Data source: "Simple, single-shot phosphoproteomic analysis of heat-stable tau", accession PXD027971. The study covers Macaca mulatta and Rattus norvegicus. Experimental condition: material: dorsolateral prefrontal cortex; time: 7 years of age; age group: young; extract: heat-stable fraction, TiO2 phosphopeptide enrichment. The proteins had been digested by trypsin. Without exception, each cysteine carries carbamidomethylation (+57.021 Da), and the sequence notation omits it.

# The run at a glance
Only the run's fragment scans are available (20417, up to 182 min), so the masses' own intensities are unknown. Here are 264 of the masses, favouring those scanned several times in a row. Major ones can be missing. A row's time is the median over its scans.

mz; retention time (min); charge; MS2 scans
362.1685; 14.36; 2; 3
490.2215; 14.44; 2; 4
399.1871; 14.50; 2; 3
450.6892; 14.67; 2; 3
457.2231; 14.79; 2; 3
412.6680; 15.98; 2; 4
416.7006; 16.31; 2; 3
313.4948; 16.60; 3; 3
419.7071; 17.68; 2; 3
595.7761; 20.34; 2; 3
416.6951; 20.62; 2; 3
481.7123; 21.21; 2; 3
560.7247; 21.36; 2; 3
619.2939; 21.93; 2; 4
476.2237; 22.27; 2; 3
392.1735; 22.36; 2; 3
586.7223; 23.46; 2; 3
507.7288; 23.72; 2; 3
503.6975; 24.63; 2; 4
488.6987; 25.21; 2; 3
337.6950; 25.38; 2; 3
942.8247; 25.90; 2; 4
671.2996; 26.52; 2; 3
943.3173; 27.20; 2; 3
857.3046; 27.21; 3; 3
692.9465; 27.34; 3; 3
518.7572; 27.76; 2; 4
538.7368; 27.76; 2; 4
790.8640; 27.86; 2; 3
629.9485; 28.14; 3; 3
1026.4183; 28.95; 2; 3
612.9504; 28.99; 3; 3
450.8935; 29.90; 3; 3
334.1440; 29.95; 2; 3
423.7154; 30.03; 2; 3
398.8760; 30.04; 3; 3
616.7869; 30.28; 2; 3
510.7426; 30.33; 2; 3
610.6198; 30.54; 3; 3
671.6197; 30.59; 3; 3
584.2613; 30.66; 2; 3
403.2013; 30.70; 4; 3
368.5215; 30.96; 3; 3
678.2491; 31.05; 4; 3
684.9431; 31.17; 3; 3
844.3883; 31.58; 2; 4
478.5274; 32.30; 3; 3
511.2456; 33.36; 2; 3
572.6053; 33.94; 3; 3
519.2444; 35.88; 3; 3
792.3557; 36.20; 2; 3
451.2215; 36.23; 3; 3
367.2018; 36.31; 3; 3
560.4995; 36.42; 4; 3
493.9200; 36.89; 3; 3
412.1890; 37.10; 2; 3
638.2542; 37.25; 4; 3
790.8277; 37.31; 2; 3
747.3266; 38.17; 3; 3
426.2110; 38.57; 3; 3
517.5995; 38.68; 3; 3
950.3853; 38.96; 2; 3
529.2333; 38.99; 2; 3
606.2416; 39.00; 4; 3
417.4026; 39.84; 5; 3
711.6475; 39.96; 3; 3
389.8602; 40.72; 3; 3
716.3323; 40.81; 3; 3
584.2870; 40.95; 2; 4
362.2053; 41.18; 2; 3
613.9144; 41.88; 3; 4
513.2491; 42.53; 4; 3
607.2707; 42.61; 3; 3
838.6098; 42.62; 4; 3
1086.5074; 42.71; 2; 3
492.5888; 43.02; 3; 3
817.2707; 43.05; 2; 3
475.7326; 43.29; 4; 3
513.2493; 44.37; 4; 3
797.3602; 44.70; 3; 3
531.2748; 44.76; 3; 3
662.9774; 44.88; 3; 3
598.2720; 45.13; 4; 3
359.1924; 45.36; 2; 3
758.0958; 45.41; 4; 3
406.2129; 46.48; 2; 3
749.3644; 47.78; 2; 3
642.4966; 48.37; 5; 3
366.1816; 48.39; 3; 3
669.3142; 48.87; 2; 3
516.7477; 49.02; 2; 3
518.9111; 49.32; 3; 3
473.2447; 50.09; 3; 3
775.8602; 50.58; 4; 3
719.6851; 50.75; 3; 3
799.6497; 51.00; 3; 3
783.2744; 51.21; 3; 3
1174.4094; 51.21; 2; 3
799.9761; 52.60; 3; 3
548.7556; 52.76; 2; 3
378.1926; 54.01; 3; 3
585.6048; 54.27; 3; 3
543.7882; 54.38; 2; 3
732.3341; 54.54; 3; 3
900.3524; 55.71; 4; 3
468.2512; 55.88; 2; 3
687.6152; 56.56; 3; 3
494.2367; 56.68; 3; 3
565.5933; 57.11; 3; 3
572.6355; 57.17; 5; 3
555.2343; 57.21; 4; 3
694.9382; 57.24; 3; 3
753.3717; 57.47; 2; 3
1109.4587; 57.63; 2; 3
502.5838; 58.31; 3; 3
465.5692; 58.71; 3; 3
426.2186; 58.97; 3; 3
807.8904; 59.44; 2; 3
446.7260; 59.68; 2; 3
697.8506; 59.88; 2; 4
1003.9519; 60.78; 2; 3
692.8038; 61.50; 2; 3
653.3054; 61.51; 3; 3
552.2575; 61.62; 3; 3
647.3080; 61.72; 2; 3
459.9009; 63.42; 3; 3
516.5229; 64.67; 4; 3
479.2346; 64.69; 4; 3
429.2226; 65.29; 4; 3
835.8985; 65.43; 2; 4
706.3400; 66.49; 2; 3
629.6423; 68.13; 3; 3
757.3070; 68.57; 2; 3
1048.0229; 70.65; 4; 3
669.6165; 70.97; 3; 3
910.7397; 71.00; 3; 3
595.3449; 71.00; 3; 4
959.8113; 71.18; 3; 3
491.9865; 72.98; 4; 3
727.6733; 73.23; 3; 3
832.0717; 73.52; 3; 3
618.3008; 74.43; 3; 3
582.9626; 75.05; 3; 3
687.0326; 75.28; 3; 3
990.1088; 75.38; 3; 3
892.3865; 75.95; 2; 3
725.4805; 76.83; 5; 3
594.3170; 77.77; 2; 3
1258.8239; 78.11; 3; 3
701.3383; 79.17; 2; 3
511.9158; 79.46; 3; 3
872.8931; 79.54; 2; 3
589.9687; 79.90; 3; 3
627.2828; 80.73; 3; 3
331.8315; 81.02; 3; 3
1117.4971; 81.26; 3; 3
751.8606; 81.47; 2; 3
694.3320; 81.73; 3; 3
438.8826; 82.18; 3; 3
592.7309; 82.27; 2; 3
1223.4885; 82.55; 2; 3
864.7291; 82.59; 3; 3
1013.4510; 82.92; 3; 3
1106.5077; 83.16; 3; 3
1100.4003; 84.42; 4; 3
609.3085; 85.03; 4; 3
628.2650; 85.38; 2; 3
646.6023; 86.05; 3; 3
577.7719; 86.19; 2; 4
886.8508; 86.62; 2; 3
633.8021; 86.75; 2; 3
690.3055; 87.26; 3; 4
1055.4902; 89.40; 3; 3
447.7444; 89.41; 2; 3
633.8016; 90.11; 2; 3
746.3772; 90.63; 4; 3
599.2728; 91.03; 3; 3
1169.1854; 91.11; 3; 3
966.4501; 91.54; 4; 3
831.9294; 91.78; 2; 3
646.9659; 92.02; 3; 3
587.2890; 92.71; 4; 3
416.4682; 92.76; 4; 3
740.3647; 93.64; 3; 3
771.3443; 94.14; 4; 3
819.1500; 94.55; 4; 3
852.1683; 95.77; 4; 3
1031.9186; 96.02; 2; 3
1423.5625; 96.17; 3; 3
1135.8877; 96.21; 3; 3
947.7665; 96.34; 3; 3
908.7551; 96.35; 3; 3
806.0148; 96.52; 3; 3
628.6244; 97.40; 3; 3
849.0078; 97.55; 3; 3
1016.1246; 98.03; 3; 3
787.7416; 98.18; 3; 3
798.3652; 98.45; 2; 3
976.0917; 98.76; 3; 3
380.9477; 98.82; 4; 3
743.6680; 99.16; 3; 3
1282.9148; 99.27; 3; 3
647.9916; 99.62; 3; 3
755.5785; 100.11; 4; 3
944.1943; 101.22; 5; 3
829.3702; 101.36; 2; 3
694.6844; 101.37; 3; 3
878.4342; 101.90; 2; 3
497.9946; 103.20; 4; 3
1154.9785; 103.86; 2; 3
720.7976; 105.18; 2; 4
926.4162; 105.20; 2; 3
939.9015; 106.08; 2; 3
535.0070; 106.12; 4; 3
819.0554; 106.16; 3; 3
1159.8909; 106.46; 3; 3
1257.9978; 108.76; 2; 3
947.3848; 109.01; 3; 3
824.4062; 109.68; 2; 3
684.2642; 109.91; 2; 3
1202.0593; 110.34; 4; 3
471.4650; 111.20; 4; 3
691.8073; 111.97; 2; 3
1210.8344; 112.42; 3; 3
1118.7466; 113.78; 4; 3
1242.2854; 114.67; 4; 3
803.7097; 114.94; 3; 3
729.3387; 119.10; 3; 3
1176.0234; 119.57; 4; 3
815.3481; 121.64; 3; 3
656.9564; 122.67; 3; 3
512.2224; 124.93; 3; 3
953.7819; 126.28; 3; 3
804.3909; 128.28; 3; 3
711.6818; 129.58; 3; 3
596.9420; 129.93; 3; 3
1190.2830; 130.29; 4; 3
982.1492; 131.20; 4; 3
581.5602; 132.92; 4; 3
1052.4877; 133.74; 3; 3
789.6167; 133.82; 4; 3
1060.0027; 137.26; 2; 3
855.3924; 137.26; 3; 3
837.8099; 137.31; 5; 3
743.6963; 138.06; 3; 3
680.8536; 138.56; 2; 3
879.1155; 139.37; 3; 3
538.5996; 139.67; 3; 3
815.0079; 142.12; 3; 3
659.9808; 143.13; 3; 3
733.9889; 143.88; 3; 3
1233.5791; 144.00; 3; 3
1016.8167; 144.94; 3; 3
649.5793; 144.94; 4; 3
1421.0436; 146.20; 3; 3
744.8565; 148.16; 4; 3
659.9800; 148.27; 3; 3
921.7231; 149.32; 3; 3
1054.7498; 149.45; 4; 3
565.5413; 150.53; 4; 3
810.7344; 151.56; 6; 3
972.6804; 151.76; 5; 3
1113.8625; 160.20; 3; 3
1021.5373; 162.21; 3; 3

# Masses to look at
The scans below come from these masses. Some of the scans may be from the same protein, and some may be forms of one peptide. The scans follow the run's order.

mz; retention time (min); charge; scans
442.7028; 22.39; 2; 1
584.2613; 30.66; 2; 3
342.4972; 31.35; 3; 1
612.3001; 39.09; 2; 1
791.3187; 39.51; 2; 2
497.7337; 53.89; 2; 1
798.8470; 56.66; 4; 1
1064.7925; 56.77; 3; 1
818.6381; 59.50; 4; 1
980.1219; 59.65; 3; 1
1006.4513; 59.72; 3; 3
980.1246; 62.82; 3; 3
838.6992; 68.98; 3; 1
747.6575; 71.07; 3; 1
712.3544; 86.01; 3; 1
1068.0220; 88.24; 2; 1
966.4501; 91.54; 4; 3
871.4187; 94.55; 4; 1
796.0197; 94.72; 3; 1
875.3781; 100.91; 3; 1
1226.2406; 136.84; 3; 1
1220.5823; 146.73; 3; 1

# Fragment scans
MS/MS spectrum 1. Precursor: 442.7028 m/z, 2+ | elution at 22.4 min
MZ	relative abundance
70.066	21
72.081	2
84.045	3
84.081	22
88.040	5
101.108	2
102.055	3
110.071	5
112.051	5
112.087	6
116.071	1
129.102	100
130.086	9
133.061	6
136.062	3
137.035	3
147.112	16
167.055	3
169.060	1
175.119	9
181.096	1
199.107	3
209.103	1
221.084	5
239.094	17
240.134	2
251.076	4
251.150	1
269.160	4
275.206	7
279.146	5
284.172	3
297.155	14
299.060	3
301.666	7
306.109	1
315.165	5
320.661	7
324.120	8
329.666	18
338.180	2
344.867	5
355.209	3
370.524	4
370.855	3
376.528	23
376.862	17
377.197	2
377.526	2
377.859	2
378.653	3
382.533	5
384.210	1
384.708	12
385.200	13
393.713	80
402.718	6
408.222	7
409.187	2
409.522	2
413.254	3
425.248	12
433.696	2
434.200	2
Rank 1: unknown

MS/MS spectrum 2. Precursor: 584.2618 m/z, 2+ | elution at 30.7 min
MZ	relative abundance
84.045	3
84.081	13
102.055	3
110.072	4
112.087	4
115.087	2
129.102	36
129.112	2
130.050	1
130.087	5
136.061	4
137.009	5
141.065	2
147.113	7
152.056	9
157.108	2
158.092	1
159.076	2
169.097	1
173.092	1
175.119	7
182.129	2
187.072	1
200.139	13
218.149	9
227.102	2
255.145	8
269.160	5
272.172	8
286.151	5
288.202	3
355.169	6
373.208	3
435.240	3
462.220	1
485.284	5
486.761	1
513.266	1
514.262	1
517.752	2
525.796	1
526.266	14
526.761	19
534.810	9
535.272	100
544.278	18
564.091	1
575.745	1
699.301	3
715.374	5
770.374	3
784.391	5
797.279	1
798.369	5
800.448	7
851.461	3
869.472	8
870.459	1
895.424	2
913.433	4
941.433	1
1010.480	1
Rank 1: RES(+79.97)TENVPR (almost certain, 99%)
Marked peaks:
m/z 175.12: y1
m/z 272.17: y2
m/z 485.28: y4
m/z 715.37: y6
m/z 286.15: b2
m/z 797.28: b6
m/z 157.11: y1-H2O
m/z 158.09: y1-NH3
m/z 255.15: y2-NH3
m/z 784.39: y7-H3PO4
m/z 913.43: y8-H3PO4
m/z 355.17: b3-H3PO4
m/z 699.30: b6-H3PO4
m/z 798.37: b7-H3PO4
m/z 895.42: b8-H3PO4
m/z 129.11: a1
m/z 535.27: p-H3PO4²⁺
m/z 575.75: p-NH3²⁺
m/z 84.05: immonium E-H2O
m/z 102.06: immonium E
m/z 112.09: immonium R-NH3

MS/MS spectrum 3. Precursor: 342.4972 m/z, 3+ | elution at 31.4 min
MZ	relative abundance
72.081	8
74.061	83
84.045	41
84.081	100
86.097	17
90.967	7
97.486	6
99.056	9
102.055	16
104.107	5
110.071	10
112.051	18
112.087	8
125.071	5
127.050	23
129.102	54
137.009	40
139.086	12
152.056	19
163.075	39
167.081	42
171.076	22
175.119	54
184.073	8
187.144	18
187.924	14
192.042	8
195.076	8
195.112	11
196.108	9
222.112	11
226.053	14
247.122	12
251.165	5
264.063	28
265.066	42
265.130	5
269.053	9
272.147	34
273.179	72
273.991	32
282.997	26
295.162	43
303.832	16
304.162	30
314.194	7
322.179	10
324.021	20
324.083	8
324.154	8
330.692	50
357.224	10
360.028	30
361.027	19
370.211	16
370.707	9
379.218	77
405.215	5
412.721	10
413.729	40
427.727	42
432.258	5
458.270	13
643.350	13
Rank 1: TS(+79.97)PDTLRR (almost certain, 98%)
Marked peaks:
m/z 175.12: y1
m/z 273.18: y4²⁺
m/z 330.69: y5²⁺
m/z 379.22: y6²⁺
m/z 269.05: b2
m/z 314.19: y2-NH3
m/z 643.35: y5-NH3
m/z 322.18: y5-NH3²⁺
m/z 370.21: y6-H2O²⁺
m/z 370.71: y6-NH3²⁺
m/z 413.73: y7-H3PO4²⁺
m/z 171.08: b2-H3PO4
m/z 74.06: a1
m/z 86.10: immonium L/I
m/z 112.09: immonium R-NH3

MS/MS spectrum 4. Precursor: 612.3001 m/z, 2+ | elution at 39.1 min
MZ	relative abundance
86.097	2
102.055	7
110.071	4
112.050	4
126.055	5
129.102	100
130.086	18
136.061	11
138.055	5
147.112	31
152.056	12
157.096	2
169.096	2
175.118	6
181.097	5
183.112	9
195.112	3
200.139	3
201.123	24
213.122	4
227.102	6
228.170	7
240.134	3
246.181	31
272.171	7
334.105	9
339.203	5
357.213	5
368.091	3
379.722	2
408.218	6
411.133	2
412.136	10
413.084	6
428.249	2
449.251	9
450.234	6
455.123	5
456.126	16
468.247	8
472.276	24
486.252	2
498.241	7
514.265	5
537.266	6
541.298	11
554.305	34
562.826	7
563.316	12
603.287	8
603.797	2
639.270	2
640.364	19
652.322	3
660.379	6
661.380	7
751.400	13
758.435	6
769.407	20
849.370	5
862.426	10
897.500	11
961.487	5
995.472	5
Rank 1: EVKVES(+79.97)PEVK (more likely than not, 70%) or EVKEVS(+79.97)PEVK (less likely, 30%)
The peaks leave doubt about the order of one residue pair.
Marked peaks (best match):
m/z 147.11: y1
m/z 246.18: y2
m/z 472.28: y4
m/z 639.27: y5
m/z 995.47: y8
m/z 498.24: y8²⁺
m/z 357.21: b3
m/z 849.37: b7
m/z 129.10: y1-H2O
m/z 130.09: y1-NH3
m/z 228.17: y2-H2O
m/z 541.30: y5-H3PO4
m/z 769.41: y7-H3PO4
m/z 897.50: y8-H3PO4
m/z 449.25: y8-H3PO4²⁺
m/z 339.20: b3-H2O
m/z 751.40: b7-H3PO4
m/z 102.06: a1
m/z 201.12: a2
m/z 563.32: p-H3PO4²⁺
m/z 603.29: p-H2O²⁺

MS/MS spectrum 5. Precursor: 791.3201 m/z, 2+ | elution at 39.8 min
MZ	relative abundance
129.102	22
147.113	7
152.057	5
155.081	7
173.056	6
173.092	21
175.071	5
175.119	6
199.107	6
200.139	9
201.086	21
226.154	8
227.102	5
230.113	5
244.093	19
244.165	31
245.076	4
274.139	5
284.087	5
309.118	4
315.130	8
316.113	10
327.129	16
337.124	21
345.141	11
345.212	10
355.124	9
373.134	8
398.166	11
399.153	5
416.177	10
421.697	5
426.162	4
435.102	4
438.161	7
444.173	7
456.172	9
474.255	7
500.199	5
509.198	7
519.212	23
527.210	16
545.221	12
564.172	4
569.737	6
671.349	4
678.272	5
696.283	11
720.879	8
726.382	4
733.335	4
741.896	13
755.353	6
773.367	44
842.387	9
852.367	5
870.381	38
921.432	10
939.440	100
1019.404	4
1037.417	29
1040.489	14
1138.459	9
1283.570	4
Rank 1: unassigned

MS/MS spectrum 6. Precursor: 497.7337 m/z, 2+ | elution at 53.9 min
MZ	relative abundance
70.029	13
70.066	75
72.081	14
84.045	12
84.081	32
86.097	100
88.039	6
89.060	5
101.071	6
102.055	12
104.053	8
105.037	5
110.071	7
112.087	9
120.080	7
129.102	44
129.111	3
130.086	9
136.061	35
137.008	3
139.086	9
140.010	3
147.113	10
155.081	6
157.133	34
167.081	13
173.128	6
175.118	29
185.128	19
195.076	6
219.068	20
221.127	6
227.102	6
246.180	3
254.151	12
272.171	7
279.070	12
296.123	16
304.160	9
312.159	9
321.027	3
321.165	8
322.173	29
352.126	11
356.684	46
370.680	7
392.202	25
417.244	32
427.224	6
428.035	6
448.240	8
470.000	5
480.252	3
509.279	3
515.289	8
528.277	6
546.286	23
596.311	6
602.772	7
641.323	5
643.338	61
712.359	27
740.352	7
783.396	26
Rank 1: LAS(+79.97)PELER (almost certain, 99%)
Marked peaks:
m/z 175.12: y1
m/z 304.16: y2
m/z 417.24: y3
m/z 546.29: y4
m/z 643.34: y5
m/z 322.17: y5²⁺
m/z 185.13: b2
m/z 352.13: b3
m/z 528.28: y4-H2O
m/z 712.36: y6-H3PO4
m/z 356.68: y6-H3PO4²⁺
m/z 783.40: y7-H3PO4
m/z 392.20: y7-H3PO4²⁺
m/z 254.15: b3-H3PO4
m/z 157.13: a2
m/z 227.10: internal PE
m/z 70.07: immonium P
m/z 84.05: immonium E-H2O
m/z 86.10: immonium L/I
m/z 102.06: immonium E
m/z 112.09: immonium R-NH3
m/z 129.11: immonium R

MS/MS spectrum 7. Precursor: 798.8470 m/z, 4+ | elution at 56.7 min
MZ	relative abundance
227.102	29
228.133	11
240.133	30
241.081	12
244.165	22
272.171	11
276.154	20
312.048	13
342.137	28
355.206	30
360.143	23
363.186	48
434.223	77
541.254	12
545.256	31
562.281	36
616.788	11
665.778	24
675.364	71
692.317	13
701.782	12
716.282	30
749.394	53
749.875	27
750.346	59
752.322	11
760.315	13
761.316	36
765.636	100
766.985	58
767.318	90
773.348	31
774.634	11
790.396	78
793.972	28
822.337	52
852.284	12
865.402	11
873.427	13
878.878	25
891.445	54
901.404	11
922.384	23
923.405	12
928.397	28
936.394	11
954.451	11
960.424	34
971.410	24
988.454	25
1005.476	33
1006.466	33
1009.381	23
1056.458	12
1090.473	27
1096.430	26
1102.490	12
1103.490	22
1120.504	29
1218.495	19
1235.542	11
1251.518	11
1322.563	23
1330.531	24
Rank 1: GSSQPASHKGS(+79.97)PEPSEINSDDNTDLQASEK (highly likely, 85%) or GSSQPAS(+79.97)HKGSPEPSEINSDDNTDLQASEK (less likely, 10%)
The peaks do not settle the modification site.
Marked peaks (best match):
m/z 276.15: y2
m/z 363.19: y3
m/z 434.22: y4
m/z 562.28: y5
m/z 675.36: y6
m/z 790.40: y7
m/z 891.45: y8
m/z 1005.48: y9
m/z 1120.50: y10
m/z 1235.54: y11
m/z 1322.56: y12
m/z 752.32: b8
m/z 1330.53: b13
m/z 665.78: b13²⁺
m/z 822.34: b16²⁺
m/z 878.88: b17²⁺
m/z 545.26: y5-NH3
m/z 873.43: y8-H2O
m/z 988.45: y9-NH3
m/z 1102.49: y10-H2O
m/z 1103.49: y10-NH3
m/z 1218.50: y11-NH3
m/z 923.41: y17-NH3²⁺
m/z 342.14: b4-H2O
m/z 1006.47: b11-H3PO4
m/z 616.79: b13-H3PO4²⁺
m/z 773.35: b16-H3PO4²⁺
m/z 227.10: internal PE
m/z 228.13: internal IN

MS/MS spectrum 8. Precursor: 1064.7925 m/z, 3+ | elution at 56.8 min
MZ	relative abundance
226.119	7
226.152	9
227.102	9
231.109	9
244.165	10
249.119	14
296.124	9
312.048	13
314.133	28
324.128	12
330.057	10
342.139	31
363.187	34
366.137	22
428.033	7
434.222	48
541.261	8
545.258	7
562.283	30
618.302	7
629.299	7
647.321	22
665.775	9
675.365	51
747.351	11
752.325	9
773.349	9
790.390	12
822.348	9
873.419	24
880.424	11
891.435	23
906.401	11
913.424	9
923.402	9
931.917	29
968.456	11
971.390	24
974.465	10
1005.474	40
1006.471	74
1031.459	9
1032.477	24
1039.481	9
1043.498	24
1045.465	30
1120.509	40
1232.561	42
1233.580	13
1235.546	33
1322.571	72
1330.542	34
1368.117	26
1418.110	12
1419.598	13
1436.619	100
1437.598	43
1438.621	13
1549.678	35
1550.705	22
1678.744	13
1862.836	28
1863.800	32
The same neutral mass as scan 7, at another charge and at about the same time. The peaks in common include scan 7's y5, y6, y7, y8, y9, y10, y11 and y12.
Rank 1: GSSQPASHKGS(+79.97)PEPSEINSDDNTDLQASEK (highly likely, 95%)
Marked peaks:
m/z 363.19: y3
m/z 434.22: y4
m/z 562.28: y5
m/z 675.37: y6
m/z 790.39: y7
m/z 891.44: y8
m/z 1005.47: y9
m/z 1120.51: y10
m/z 1235.55: y11
m/z 1322.57: y12
m/z 1436.62: y13
m/z 1549.68: y14
m/z 1678.74: y15
m/z 1862.84: y17
m/z 931.92: y17²⁺
m/z 752.33: b8
m/z 880.42: b9
m/z 1330.54: b13
m/z 665.78: b13²⁺
m/z 822.35: b16²⁺
m/z 545.26: y5-NH3
m/z 873.42: y8-H2O
m/z 1419.60: y13-NH3
m/z 923.40: y17-NH3²⁺
m/z 1368.12: y26-H3PO4²⁺
m/z 342.14: b4-H2O
m/z 1006.47: b11-H3PO4
m/z 1232.56: b13-H3PO4
m/z 773.35: b16-H3PO4²⁺
m/z 1045.47: b21-H3PO4²⁺
m/z 226.12: internal QP
m/z 227.10: internal PE
m/z 296.12: internal EPS-H2O
m/z 314.13: internal EPS
m/z 541.26: internal PSEIN

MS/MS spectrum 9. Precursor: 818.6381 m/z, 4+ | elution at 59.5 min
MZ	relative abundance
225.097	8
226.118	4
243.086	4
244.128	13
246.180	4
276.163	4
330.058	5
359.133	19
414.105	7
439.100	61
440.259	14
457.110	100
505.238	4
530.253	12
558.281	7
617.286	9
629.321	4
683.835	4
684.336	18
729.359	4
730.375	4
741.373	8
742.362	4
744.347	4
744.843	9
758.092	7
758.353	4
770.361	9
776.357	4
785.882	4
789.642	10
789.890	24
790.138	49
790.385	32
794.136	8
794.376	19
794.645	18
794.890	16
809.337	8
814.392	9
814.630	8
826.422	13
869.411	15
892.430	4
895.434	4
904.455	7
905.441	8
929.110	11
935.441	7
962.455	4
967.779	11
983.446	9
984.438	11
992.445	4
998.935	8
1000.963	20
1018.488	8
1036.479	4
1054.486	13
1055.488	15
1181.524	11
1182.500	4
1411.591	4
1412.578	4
Rank 1: TAAKGEAAAERPGEAAVAS(+79.97)SPSKANGQEN(+0.98)GHVK (highly likely, 90%)
Marked peaks:
m/z 246.18: y2
m/z 440.26: y4
m/z 684.34: y6
m/z 869.41: y8
m/z 983.45: y9
m/z 1054.49: y10
m/z 683.84: y13²⁺
m/z 244.13: b3
m/z 558.28: b6
m/z 629.32: b7
m/z 741.37: b16²⁺
m/z 826.42: b18²⁺
m/z 794.38: y7-H2O
m/z 1036.48: y10-H2O
m/z 226.12: b3-H2O
m/z 904.46: b20-H3PO4²⁺
m/z 794.14: p-H3PO4⁴⁺
m/z 814.39: p-NH3⁴⁺
m/z 1055.49: y10 M+1

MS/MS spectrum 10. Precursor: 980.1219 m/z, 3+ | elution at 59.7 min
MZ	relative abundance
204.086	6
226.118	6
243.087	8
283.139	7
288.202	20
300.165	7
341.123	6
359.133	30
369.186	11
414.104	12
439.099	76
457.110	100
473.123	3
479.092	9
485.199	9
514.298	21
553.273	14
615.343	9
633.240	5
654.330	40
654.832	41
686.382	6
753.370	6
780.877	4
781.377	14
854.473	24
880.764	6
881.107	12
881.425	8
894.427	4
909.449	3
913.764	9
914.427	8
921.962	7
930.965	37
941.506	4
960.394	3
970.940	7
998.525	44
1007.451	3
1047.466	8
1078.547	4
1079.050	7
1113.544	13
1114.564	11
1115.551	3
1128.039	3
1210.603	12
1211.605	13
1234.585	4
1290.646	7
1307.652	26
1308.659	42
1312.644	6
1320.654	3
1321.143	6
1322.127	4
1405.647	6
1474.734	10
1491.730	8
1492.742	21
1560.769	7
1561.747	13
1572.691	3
Rank 1: AQPSDNAPAKGNKS(+79.97)PSPPDGSPAATPEIR with an M+1 precursor (more likely than not, 70%) or AQPS(+79.97)DN(+0.98)APAKGNKSPSPPDGSPAATPEIR (less likely, 10%) or AQPSDNAPAKGNKSPS(+79.97)PPDGSPAATPEIR with an M+1 precursor (less likely, 10%)
Marked peaks (best match):
m/z 288.20: y2
m/z 514.30: y4
m/z 615.34: y5
m/z 686.38: y6
m/z 854.47: y8
m/z 941.51: y9
m/z 998.53: y10
m/z 1113.54: y11
m/z 1210.60: y12
m/z 1307.65: y13
m/z 654.33: y13²⁺
m/z 1491.73: y15
m/z 1290.65: y13-NH3
m/z 1560.77: y16-H3PO4
m/z 780.88: y16-H3PO4²⁺
m/z 970.94: y19-NH3²⁺
m/z 1078.55: y22-H3PO4²⁺
m/z 1320.65: y27-H3PO4²⁺
m/z 283.14: internal NAP
m/z 300.17: internal KGN
m/z 485.20: internal PSDNA
m/z 654.83: y13²⁺ M+1
m/z 781.38: y16-H3PO4²⁺ M+1
m/z 1079.05: y22-H3PO4²⁺ M+1
m/z 1211.61: y12 M+1
m/z 1308.66: y13 M+1
m/z 1492.74: y15 M+1

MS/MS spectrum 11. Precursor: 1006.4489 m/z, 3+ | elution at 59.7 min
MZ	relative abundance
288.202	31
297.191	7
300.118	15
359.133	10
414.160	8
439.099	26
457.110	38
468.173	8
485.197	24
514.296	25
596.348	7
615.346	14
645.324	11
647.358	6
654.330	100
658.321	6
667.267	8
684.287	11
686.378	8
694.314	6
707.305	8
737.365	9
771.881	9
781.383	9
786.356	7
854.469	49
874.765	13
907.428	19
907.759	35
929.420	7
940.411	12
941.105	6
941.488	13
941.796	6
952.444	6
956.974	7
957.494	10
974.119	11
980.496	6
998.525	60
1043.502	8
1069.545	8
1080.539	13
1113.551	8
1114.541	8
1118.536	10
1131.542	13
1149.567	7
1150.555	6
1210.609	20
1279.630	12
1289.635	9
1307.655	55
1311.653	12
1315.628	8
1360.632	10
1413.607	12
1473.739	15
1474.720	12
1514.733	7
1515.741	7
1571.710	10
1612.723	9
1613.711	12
Rank 1: AQPSDNAPAKGNKS(+79.97)PS(+79.97)PPDGSPAATPEIR (almost certain, 99%)
Marked peaks:
m/z 288.20: y2
m/z 514.30: y4
m/z 615.35: y5
m/z 686.38: y6
m/z 854.47: y8
m/z 941.49: y9
m/z 998.53: y10
m/z 1113.55: y11
m/z 1210.61: y12
m/z 1307.66: y13
m/z 654.33: y13²⁺
m/z 1571.71: y15
m/z 786.36: y15²⁺
m/z 684.29: b7
m/z 1279.63: b13
m/z 1289.64: y13-H2O
m/z 645.32: y13-H2O²⁺
m/z 1473.74: y15-H3PO4
m/z 737.37: y15-H3PO4²⁺
m/z 1118.54: y22-H3PO4²⁺
m/z 1360.63: y27-H3PO4²⁺
m/z 667.27: b7-NH3
m/z 1612.72: b16-H3PO4
m/z 1413.61: b28-NH3²⁺
m/z 297.19: internal PAK
m/z 300.12: internal PSD
m/z 414.16: internal PSDN
m/z 485.20: internal PSDNA
m/z 596.35: internal PAKGNK

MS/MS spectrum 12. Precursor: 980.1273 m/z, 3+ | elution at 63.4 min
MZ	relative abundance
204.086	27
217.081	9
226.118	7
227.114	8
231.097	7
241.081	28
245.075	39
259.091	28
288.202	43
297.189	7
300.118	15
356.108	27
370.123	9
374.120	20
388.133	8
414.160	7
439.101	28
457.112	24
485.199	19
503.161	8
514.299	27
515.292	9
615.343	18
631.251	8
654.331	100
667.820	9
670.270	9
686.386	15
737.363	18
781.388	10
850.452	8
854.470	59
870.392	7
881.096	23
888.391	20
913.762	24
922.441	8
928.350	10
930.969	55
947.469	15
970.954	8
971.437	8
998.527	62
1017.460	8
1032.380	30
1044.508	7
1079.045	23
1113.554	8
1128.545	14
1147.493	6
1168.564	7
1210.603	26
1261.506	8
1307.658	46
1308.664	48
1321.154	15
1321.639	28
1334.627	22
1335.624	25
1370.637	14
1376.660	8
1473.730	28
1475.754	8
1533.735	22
Rank 1: AQPSDNAPAKGNKSPS(+79.97)PPDGSPAATPEIR with an M+1 precursor (more likely than not, 80%) or AQPSDNAPAKGNKS(+79.97)PSPPDGSPAATPEIR with an M+1 precursor (less likely, 5%)
The peaks do not settle the modification site.
Marked peaks (best match):
m/z 288.20: y2
m/z 514.30: y4
m/z 615.34: y5
m/z 686.39: y6
m/z 854.47: y8
m/z 998.53: y10
m/z 1113.55: y11
m/z 1210.60: y12
m/z 1307.66: y13
m/z 654.33: y13²⁺
m/z 1473.73: y15-H3PO4
m/z 737.36: y15-H3PO4²⁺
m/z 300.12: internal PSD
m/z 414.16: internal PSDN
m/z 485.20: internal PSDNA
m/z 1308.66: y13 M+1

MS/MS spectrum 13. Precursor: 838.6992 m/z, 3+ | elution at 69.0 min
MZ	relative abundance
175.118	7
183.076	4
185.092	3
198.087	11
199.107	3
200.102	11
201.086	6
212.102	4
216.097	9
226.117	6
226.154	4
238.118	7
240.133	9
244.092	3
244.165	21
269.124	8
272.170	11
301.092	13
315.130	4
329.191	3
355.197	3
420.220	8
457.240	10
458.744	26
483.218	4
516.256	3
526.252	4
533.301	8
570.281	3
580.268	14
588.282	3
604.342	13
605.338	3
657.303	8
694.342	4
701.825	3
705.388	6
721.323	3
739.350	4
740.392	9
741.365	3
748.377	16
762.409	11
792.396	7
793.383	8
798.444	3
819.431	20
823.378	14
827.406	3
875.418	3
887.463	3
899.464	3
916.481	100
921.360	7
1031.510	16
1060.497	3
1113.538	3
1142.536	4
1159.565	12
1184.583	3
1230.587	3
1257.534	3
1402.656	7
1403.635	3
Rank 1: AQKEMS(+79.97)PS(+79.97)PPAAQDPGGTALSSAR (almost certain, 99%)
Marked peaks:
m/z 175.12: y1
m/z 420.22: y4
m/z 533.30: y5
m/z 604.34: y6
m/z 705.39: y7
m/z 762.41: y8
m/z 819.43: y9
m/z 916.48: y10
m/z 458.74: y10²⁺
m/z 1031.51: y11
m/z 516.26: y11²⁺
m/z 1159.57: y12
m/z 1230.59: y13
m/z 748.38: y16²⁺
m/z 200.10: b2
m/z 457.24: b4
m/z 588.28: b5
m/z 899.46: y10-NH3
m/z 1142.54: y12-NH3
m/z 183.08: b2-NH3
m/z 657.30: b6-H3PO4
m/z 921.36: b8-H3PO4
m/z 1257.53: b12-H3PO4
m/z 198.09: internal GGT-H2O
m/z 212.10: internal PGG
m/z 216.10: internal GGT
m/z 240.13: internal PAA
m/z 244.09: internal QD
m/z 315.13: internal AQD
m/z 483.22: internal PAAQD
m/z 580.27: internal PPAAQD

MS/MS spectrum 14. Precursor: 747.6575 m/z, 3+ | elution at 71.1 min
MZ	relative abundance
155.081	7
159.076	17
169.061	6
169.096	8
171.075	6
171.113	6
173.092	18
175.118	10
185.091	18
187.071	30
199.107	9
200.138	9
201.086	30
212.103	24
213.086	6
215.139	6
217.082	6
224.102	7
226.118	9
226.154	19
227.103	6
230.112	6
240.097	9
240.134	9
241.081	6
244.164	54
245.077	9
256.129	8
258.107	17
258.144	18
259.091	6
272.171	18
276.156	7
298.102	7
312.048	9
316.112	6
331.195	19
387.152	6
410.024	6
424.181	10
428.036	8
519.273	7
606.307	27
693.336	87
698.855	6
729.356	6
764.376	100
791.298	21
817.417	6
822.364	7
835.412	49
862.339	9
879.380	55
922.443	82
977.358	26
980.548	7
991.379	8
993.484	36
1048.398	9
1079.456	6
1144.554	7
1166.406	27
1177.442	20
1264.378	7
Rank 1: AEPGS(+79.97)PTAAEGEAASAASSTSSPK (highly likely, 90%) or AEPGSPT(+79.97)AAEGEAASAASSTSSPK (less likely, 5%)
The peaks do not settle the modification site.
Marked peaks (best match):
m/z 244.16: y2
m/z 331.20: y3
m/z 519.27: y5
m/z 606.31: y6
m/z 693.34: y7
m/z 764.38: y8
m/z 835.41: y9
m/z 922.44: y10
m/z 993.48: y11
m/z 201.09: b2
m/z 791.30: b8
m/z 862.34: b9
m/z 991.38: b10
m/z 1048.40: b11
m/z 1177.44: b12
m/z 226.15: y2-H2O
m/z 817.42: y9-H2O
m/z 424.18: b5-H3PO4
m/z 1079.46: b12-H3PO4
m/z 173.09: a2
m/z 155.08: internal PG
m/z 159.08: internal AS
m/z 169.06: internal EG-H2O
m/z 171.11: internal PT-CO
m/z 185.09: internal SP
m/z 187.07: internal EG
m/z 199.11: internal PT
m/z 212.10: internal AAS-H2O
m/z 227.10: internal EP
m/z 230.11: internal AAS
m/z 240.10: internal AEG-H2O
m/z 258.11: internal AEG
m/z 298.10: internal EGE-H2O
m/z 316.11: internal EGE
m/z 387.15: internal AEGE

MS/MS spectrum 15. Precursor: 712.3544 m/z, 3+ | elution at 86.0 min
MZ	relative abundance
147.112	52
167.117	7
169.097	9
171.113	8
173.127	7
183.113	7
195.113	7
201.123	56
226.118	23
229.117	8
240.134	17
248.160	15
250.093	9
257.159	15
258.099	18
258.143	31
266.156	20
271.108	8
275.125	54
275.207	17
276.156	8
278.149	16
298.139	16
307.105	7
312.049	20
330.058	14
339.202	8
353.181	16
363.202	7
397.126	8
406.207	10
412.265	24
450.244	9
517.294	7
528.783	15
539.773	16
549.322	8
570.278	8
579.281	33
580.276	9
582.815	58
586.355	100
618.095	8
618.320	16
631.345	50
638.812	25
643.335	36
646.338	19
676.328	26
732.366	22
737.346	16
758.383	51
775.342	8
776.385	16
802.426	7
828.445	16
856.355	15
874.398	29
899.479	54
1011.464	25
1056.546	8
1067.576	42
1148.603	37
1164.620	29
Rank 1: GTS(+79.97)PVGPPTPPPAPTDPQLTK (about even, 60%) or GTSPVGPPT(+79.97)PPPAPTDPQLTK (less likely, 15%) or GT(+79.97)SPVGPPTPPPAPTDPQLTK (less likely, 10%)
The peaks do not settle the modification site.
Marked peaks (best match):
m/z 147.11: y1
m/z 248.16: y2
m/z 586.36: y5
m/z 802.43: y7
m/z 899.48: y8
m/z 450.24: y8²⁺
m/z 1067.58: y10
m/z 1164.62: y11
m/z 582.82: y11²⁺
m/z 631.35: y12²⁺
m/z 776.39: b9-H3PO4
m/z 856.36: b9-H2O
m/z 339.20: internal PQL
m/z 353.18: internal GPPT
m/z 363.20: internal PPPA

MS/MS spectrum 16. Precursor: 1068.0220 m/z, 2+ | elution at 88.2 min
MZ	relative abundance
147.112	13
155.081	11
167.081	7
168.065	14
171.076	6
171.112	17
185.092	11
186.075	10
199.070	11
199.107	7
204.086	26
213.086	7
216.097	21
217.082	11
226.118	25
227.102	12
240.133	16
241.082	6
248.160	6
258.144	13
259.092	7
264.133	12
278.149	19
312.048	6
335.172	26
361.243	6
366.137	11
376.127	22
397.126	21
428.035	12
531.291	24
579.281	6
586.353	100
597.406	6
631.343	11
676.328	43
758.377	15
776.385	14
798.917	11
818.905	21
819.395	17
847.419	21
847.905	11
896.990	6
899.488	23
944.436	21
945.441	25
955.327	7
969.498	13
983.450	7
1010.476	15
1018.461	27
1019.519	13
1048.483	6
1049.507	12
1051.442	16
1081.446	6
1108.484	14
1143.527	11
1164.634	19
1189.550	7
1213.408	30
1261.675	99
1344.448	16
Rank 1: GTSPVGPPT(+79.97)PPPAPTDPQLTK (more likely than not, 80%) or GTS(+79.97)PVGPPTPPPAPTDPQLTK (less likely, 5%)
The peaks do not settle the modification site.
Marked peaks (best match):
m/z 147.11: y1
m/z 248.16: y2
m/z 361.24: y3
m/z 586.35: y5
m/z 899.49: y8
m/z 1164.63: y11
m/z 1261.68: y12
m/z 631.34: y12²⁺
m/z 818.91: y15²⁺
m/z 847.42: y16²⁺
m/z 776.39: b9-H3PO4
m/z 376.13: internal PPT(+79.97)

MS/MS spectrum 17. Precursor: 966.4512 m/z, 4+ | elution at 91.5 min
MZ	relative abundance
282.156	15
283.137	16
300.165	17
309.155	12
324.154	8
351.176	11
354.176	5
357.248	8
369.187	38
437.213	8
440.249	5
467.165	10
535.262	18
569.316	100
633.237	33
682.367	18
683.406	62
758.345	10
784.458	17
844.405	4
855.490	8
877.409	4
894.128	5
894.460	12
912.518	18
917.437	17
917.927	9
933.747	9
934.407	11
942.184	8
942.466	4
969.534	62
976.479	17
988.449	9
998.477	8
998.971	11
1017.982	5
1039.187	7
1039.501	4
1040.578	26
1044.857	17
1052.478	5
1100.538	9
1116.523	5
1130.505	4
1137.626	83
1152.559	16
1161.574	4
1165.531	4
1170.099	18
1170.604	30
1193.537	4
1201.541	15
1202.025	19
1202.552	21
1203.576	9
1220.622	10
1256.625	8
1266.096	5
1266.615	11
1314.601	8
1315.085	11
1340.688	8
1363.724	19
Rank 1: GNKS(+79.97)PS(+79.97)PPDGSPAATPEIRVN(+0.98)HEPEPAGGATPGATLPK (highly likely, 90%)
Marked peaks:
m/z 357.25: y3
m/z 683.41: y7
m/z 784.46: y8
m/z 855.49: y9
m/z 912.52: y10
m/z 969.53: y11
m/z 1040.58: y12
m/z 1137.63: y13
m/z 569.32: y13²⁺
m/z 1363.72: y15
m/z 682.37: y15²⁺
m/z 1170.10: y23²⁺
m/z 1220.62: y24²⁺
m/z 1044.86: y32³⁺
m/z 1100.54: y33³⁺
m/z 300.17: b3
m/z 467.17: b4
m/z 1161.57: y23-NH3²⁺
m/z 282.16: b3-H2O
m/z 283.14: b3-NH3
m/z 369.19: b4-H3PO4
m/z 633.24: b6-H3PO4
m/z 1201.54: b23-H3PO4²⁺
m/z 1314.60: b25-H3PO4²⁺
m/z 324.15: internal PEP
m/z 354.18: internal PAGGA
m/z 440.25: internal PGATL
m/z 1170.60: y23²⁺ M+1

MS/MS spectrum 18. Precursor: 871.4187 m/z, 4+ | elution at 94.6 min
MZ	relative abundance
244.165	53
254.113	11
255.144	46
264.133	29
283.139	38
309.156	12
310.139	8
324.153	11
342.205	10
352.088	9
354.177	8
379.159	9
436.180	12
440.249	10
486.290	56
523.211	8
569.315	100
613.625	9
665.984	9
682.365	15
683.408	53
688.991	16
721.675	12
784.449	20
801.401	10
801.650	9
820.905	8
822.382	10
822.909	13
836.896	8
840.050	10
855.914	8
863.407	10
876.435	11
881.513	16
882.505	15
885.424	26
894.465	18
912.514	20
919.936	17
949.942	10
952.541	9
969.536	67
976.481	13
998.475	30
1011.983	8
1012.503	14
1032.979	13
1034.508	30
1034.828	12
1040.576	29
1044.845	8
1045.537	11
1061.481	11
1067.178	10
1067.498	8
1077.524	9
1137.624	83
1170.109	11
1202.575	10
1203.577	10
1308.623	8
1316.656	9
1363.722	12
Rank 1: S(+79.97)PSPPDGSPAATPEIRVNHEPEPAGGATPGATLPK (about even, 40%) or SPS(+79.97)PPDGSPAATPEIRVNHEPEPAGGATPGATLPK (less likely, 35%) or SPSPPDGS(+79.97)PAATPEIRVNHEPEPAGGATPGATLPK (less likely, 10%) or SPSPPDGSPAAT(+79.97)PEIRVNHEPEPAGGATPGATLPK (less likely, 5%)
The peaks do not settle the modification site.
Marked peaks (best match):
m/z 244.17: y2
m/z 683.41: y7
m/z 342.21: y7²⁺
m/z 784.45: y8
m/z 912.51: y10
m/z 969.54: y11
m/z 1040.58: y12
m/z 1137.62: y13
m/z 569.32: y13²⁺
m/z 1363.72: y15
m/z 682.37: y15²⁺
m/z 352.09: b3
m/z 254.11: b3-H3PO4
m/z 283.14: internal PAGG
m/z 310.14: internal PPD
m/z 324.15: internal PEP
m/z 354.18: internal PAGGA
m/z 440.25: internal PGATL

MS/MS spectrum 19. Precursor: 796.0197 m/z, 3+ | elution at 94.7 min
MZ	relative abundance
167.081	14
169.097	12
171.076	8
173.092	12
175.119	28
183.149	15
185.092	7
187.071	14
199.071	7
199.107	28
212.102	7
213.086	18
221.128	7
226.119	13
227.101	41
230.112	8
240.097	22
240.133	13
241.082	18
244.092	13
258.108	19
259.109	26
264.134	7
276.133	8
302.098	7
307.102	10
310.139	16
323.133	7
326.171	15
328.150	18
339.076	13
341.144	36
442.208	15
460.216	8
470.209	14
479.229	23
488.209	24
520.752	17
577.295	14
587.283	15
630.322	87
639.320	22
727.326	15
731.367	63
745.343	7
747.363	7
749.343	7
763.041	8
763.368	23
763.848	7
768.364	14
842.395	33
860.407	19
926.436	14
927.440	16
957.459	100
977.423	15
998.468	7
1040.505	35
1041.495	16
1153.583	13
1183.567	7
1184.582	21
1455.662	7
Rank 1: EQTFVSAAGDELT(+79.97)PETPTQER (highly likely, 90%)
Marked peaks:
m/z 175.12: y1
m/z 630.32: y5
m/z 731.37: y6
m/z 860.41: y7
m/z 957.46: y8
m/z 479.23: y8²⁺
m/z 258.11: b2
m/z 763.37: b7
m/z 842.40: y7-H2O
m/z 1040.51: y9-H3PO4
m/z 520.75: y9-H3PO4²⁺
m/z 1153.58: y10-H3PO4
m/z 577.30: y10-H3PO4²⁺
m/z 240.10: b2-H2O
m/z 241.08: b2-NH3
m/z 341.14: b3-H2O
m/z 488.21: b4-H2O
m/z 587.28: b5-H2O
m/z 745.34: b7-H2O
m/z 230.11: a2
m/z 199.11: internal TP
m/z 227.10: internal PE
m/z 244.09: internal AGD
m/z 302.10: internal GDE
m/z 310.14: internal PET-H2O
m/z 328.15: internal PET

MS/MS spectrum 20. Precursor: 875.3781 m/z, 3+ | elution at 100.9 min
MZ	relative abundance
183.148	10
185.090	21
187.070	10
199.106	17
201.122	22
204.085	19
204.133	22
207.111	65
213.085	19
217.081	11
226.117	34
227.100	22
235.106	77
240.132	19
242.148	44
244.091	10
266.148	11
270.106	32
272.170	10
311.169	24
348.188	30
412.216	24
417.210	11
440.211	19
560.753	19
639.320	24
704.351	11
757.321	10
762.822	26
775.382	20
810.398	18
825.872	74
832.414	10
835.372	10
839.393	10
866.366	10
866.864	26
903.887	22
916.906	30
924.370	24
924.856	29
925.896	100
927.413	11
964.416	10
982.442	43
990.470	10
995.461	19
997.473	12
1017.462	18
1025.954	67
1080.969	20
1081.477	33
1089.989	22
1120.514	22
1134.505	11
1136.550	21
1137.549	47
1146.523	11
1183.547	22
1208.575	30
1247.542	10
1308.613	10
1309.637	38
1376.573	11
Rank 1: AYLQSITPQGYS(+79.97)DSEERESMPR (more likely than not, 80%)
Marked peaks:
m/z 272.17: y2
m/z 775.38: y6
m/z 560.75: y9²⁺
m/z 235.11: b2
m/z 348.19: b3
m/z 762.82: y13-H3PO4²⁺
m/z 925.90: y16-H3PO4²⁺
m/z 982.44: y17-H3PO4²⁺
m/z 1025.95: y18-H3PO4²⁺
m/z 1089.99: y19-H3PO4²⁺
m/z 1146.52: y20-H3PO4²⁺
m/z 207.11: a2

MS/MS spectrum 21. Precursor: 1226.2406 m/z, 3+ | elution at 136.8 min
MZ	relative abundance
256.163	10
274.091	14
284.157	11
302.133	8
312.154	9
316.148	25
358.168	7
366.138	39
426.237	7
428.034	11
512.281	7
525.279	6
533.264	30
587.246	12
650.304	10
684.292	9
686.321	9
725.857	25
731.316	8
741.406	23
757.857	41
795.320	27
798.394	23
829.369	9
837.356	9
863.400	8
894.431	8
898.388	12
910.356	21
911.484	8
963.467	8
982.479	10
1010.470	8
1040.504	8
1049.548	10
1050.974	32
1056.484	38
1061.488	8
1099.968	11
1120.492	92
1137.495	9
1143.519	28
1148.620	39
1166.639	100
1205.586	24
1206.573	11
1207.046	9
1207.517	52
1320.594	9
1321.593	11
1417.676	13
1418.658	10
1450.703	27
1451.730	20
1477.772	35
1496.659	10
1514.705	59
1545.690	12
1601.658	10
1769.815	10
Rank 1: LAALKDEPQTVPDVPSFGES(+79.97)PPLSPIDM(+15.99)DTQER with an M+1 precursor (more likely than not, 65%) or LAALKDEPQTVPDVPS(+79.97)FGESPPLSPIDM(+15.99)DTQER with an M+1 precursor (less likely, 25%)
The peaks do not settle the modification site.
Marked peaks (best match):
m/z 533.26: y4
m/z 795.32: y6
m/z 910.36: y7
m/z 1120.49: y9
m/z 1207.52: y10
m/z 1320.59: y11
m/z 1417.68: y12
m/z 1514.71: y13
m/z 757.86: y13²⁺
m/z 1099.97: y19²⁺
m/z 256.16: b3
m/z 741.41: b7
m/z 1166.64: b11
m/z 1477.77: b14
m/z 1056.48: y9-CH4SO
m/z 1143.52: y10-CH4SO
m/z 1450.70: y13-CH4SO
m/z 725.86: y13-CH4SO²⁺
m/z 1769.82: y16-H3PO4
m/z 1050.97: y19-H3PO4²⁺
m/z 1206.57: y22-H3PO4²⁺
m/z 1049.55: b10-H2O
m/z 525.28: b10-H2O²⁺
m/z 1148.62: b11-H2O
m/z 284.16: internal VPS
m/z 312.15: internal VPD
m/z 1321.59: y11 M+1

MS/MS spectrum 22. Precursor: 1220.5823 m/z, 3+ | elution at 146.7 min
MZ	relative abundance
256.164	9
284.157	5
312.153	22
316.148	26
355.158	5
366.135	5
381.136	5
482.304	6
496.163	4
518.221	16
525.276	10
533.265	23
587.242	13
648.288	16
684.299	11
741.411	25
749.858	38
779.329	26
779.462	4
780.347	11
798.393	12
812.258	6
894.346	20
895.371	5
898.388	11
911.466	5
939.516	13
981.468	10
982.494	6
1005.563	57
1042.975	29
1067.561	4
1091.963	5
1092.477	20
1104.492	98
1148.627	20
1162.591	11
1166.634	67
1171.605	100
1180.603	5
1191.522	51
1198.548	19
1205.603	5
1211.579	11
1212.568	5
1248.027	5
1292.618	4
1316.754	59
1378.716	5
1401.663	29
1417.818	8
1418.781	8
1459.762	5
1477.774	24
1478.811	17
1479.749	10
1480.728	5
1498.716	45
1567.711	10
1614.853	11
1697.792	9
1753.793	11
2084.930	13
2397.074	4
Rank 1: LAALKDEPQTVPDVPSFGES(+79.97)PPLSPIDMDTQER (highly likely, 95%) or LAALKDEPQTVPDVPS(+79.97)FGESPPLSPIDMDTQER (less likely, 5%)
The peaks do not settle the modification site.
Marked peaks (best match):
m/z 533.27: y4
m/z 648.29: y5
m/z 779.33: y6
m/z 894.35: y7
m/z 1104.49: y9
m/z 1191.52: y10
m/z 1401.66: y12
m/z 1498.72: y13
m/z 749.86: y13²⁺
m/z 1091.96: y19²⁺
m/z 256.16: b3
m/z 741.41: b7
m/z 1067.56: b10
m/z 1166.63: b11
m/z 1378.72: b13
m/z 1477.77: b14
m/z 1753.79: y16-H3PO4
m/z 2084.93: y19-H3PO4
m/z 1042.98: y19-H3PO4²⁺
m/z 1198.55: y22-H3PO4²⁺
m/z 525.28: b10-H2O²⁺
m/z 1148.63: b11-H2O
m/z 1459.76: b14-H2O
m/z 284.16: internal VPS
m/z 312.15: internal VPD
m/z 355.16: internal EPQ
m/z 518.22: internal PSFGE

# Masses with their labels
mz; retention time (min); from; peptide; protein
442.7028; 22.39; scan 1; unknown; -
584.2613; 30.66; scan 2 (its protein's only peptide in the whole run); RES(+79.97)TENVPR; NPY (rests on one peptide)
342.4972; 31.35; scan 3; TS(+79.97)PDTLRR; Srsf2
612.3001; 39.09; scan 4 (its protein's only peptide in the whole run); EVKVES(+79.97)PEVK (uncertain); L1td1, if the peptide is right (rests on one peptide)
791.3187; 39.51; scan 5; unknown; -
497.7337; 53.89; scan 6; LAS(+79.97)PELER; JUND (or a close relative)
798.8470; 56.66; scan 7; GSSQPASHKGS(+79.97)PEPSEINSDDNTDLQASEK (site uncertain); PRUNE2
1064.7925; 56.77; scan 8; GSSQPASHKGS(+79.97)PEPSEINSDDNTDLQASEK; PRUNE2
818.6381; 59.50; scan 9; TAAKGEAAAERPGEAAVAS(+79.97)SPSKANGQEN(+0.98)GHVK; MARCKS
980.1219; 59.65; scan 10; AQPSDNAPAKGNKS(+79.97)PSPPDGSPAATPEIR with an M+1 precursor (modification uncertain); Myc box-dependent-interacting protein 1 (G7NB43)
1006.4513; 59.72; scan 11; AQPSDNAPAKGNKS(+79.97)PS(+79.97)PPDGSPAATPEIR; Myc box-dependent-interacting protein 1 (G7NB43)
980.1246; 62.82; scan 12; AQPSDNAPAKGNKSPS(+79.97)PPDGSPAATPEIR with an M+1 precursor (site uncertain); Myc box-dependent-interacting protein 1 (G7NB43)
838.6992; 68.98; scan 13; AQKEMS(+79.97)PS(+79.97)PPAAQDPGGTALSSAR; CEP170B
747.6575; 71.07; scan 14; AEPGS(+79.97)PTAAEGEAASAASSTSSPK (site uncertain); MARCKS
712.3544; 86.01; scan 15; GTS(+79.97)PVGPPTPPPAPTDPQLTK (site uncertain); CEP170B
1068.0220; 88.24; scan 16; GTSPVGPPT(+79.97)PPPAPTDPQLTK (site uncertain); CEP170B
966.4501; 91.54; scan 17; GNKS(+79.97)PS(+79.97)PPDGSPAATPEIRVN(+0.98)HEPEPAGGATPGATLPK; Myc box-dependent-interacting protein 1 (G7NB43)
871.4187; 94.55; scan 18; S(+79.97)PSPPDGSPAATPEIRVNHEPEPAGGATPGATLPK (site uncertain); Myc box-dependent-interacting protein 1 (G7NB43)
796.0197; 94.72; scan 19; EQTFVSAAGDELT(+79.97)PETPTQER; PRUNE2
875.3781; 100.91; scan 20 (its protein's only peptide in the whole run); AYLQSITPQGYS(+79.97)DSEERESMPR (uncertain); ZEB2, if the peptide is right (rests on one peptide)
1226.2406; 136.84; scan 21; LAALKDEPQTVPDVPSFGES(+79.97)PPLSPIDM(+15.99)DTQER with an M+1 precursor (site uncertain); JUND
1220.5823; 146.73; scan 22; LAALKDEPQTVPDVPSFGES(+79.97)PPLSPIDMDTQER (site uncertain); JUND

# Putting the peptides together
- Scans 6, 21 and 22: 2 peptides of Transcription factor JunD (JUND, A0A1D5R6J9). These scans cover residues 168-175 and 310-342 of its 432 residues. 1 of the peptides could also come from a close relative.
- Scans 7, 8 and 19: 2 peptides of Protein prune homolog 2 (PRUNE2, A0A1D5QMC1). These scans cover residues 1936-1956 and 2177-2206 of its 3119 residues.
- Scans 9 and 14: 2 peptides of Myristoylated alanine-rich C-kinase substrate (MARCKS, A0A1D5Q102). These scans cover residues 8-40 and 113-136 of its 331 residues.
- Scans 10, 11, 12, 17 and 18: 3 peptides of Myc box-dependent-interacting protein 1 (EGK_05768, G7NB43). These scans cover residues 283-330 of its 593 residues.
- Scans 13, 15 and 16: 2 peptides of Centrosomal protein 170B (CEP170B, A0A5F8ASP4). These scans cover residues 534-554 and 1033-1056 of its 1641 residues.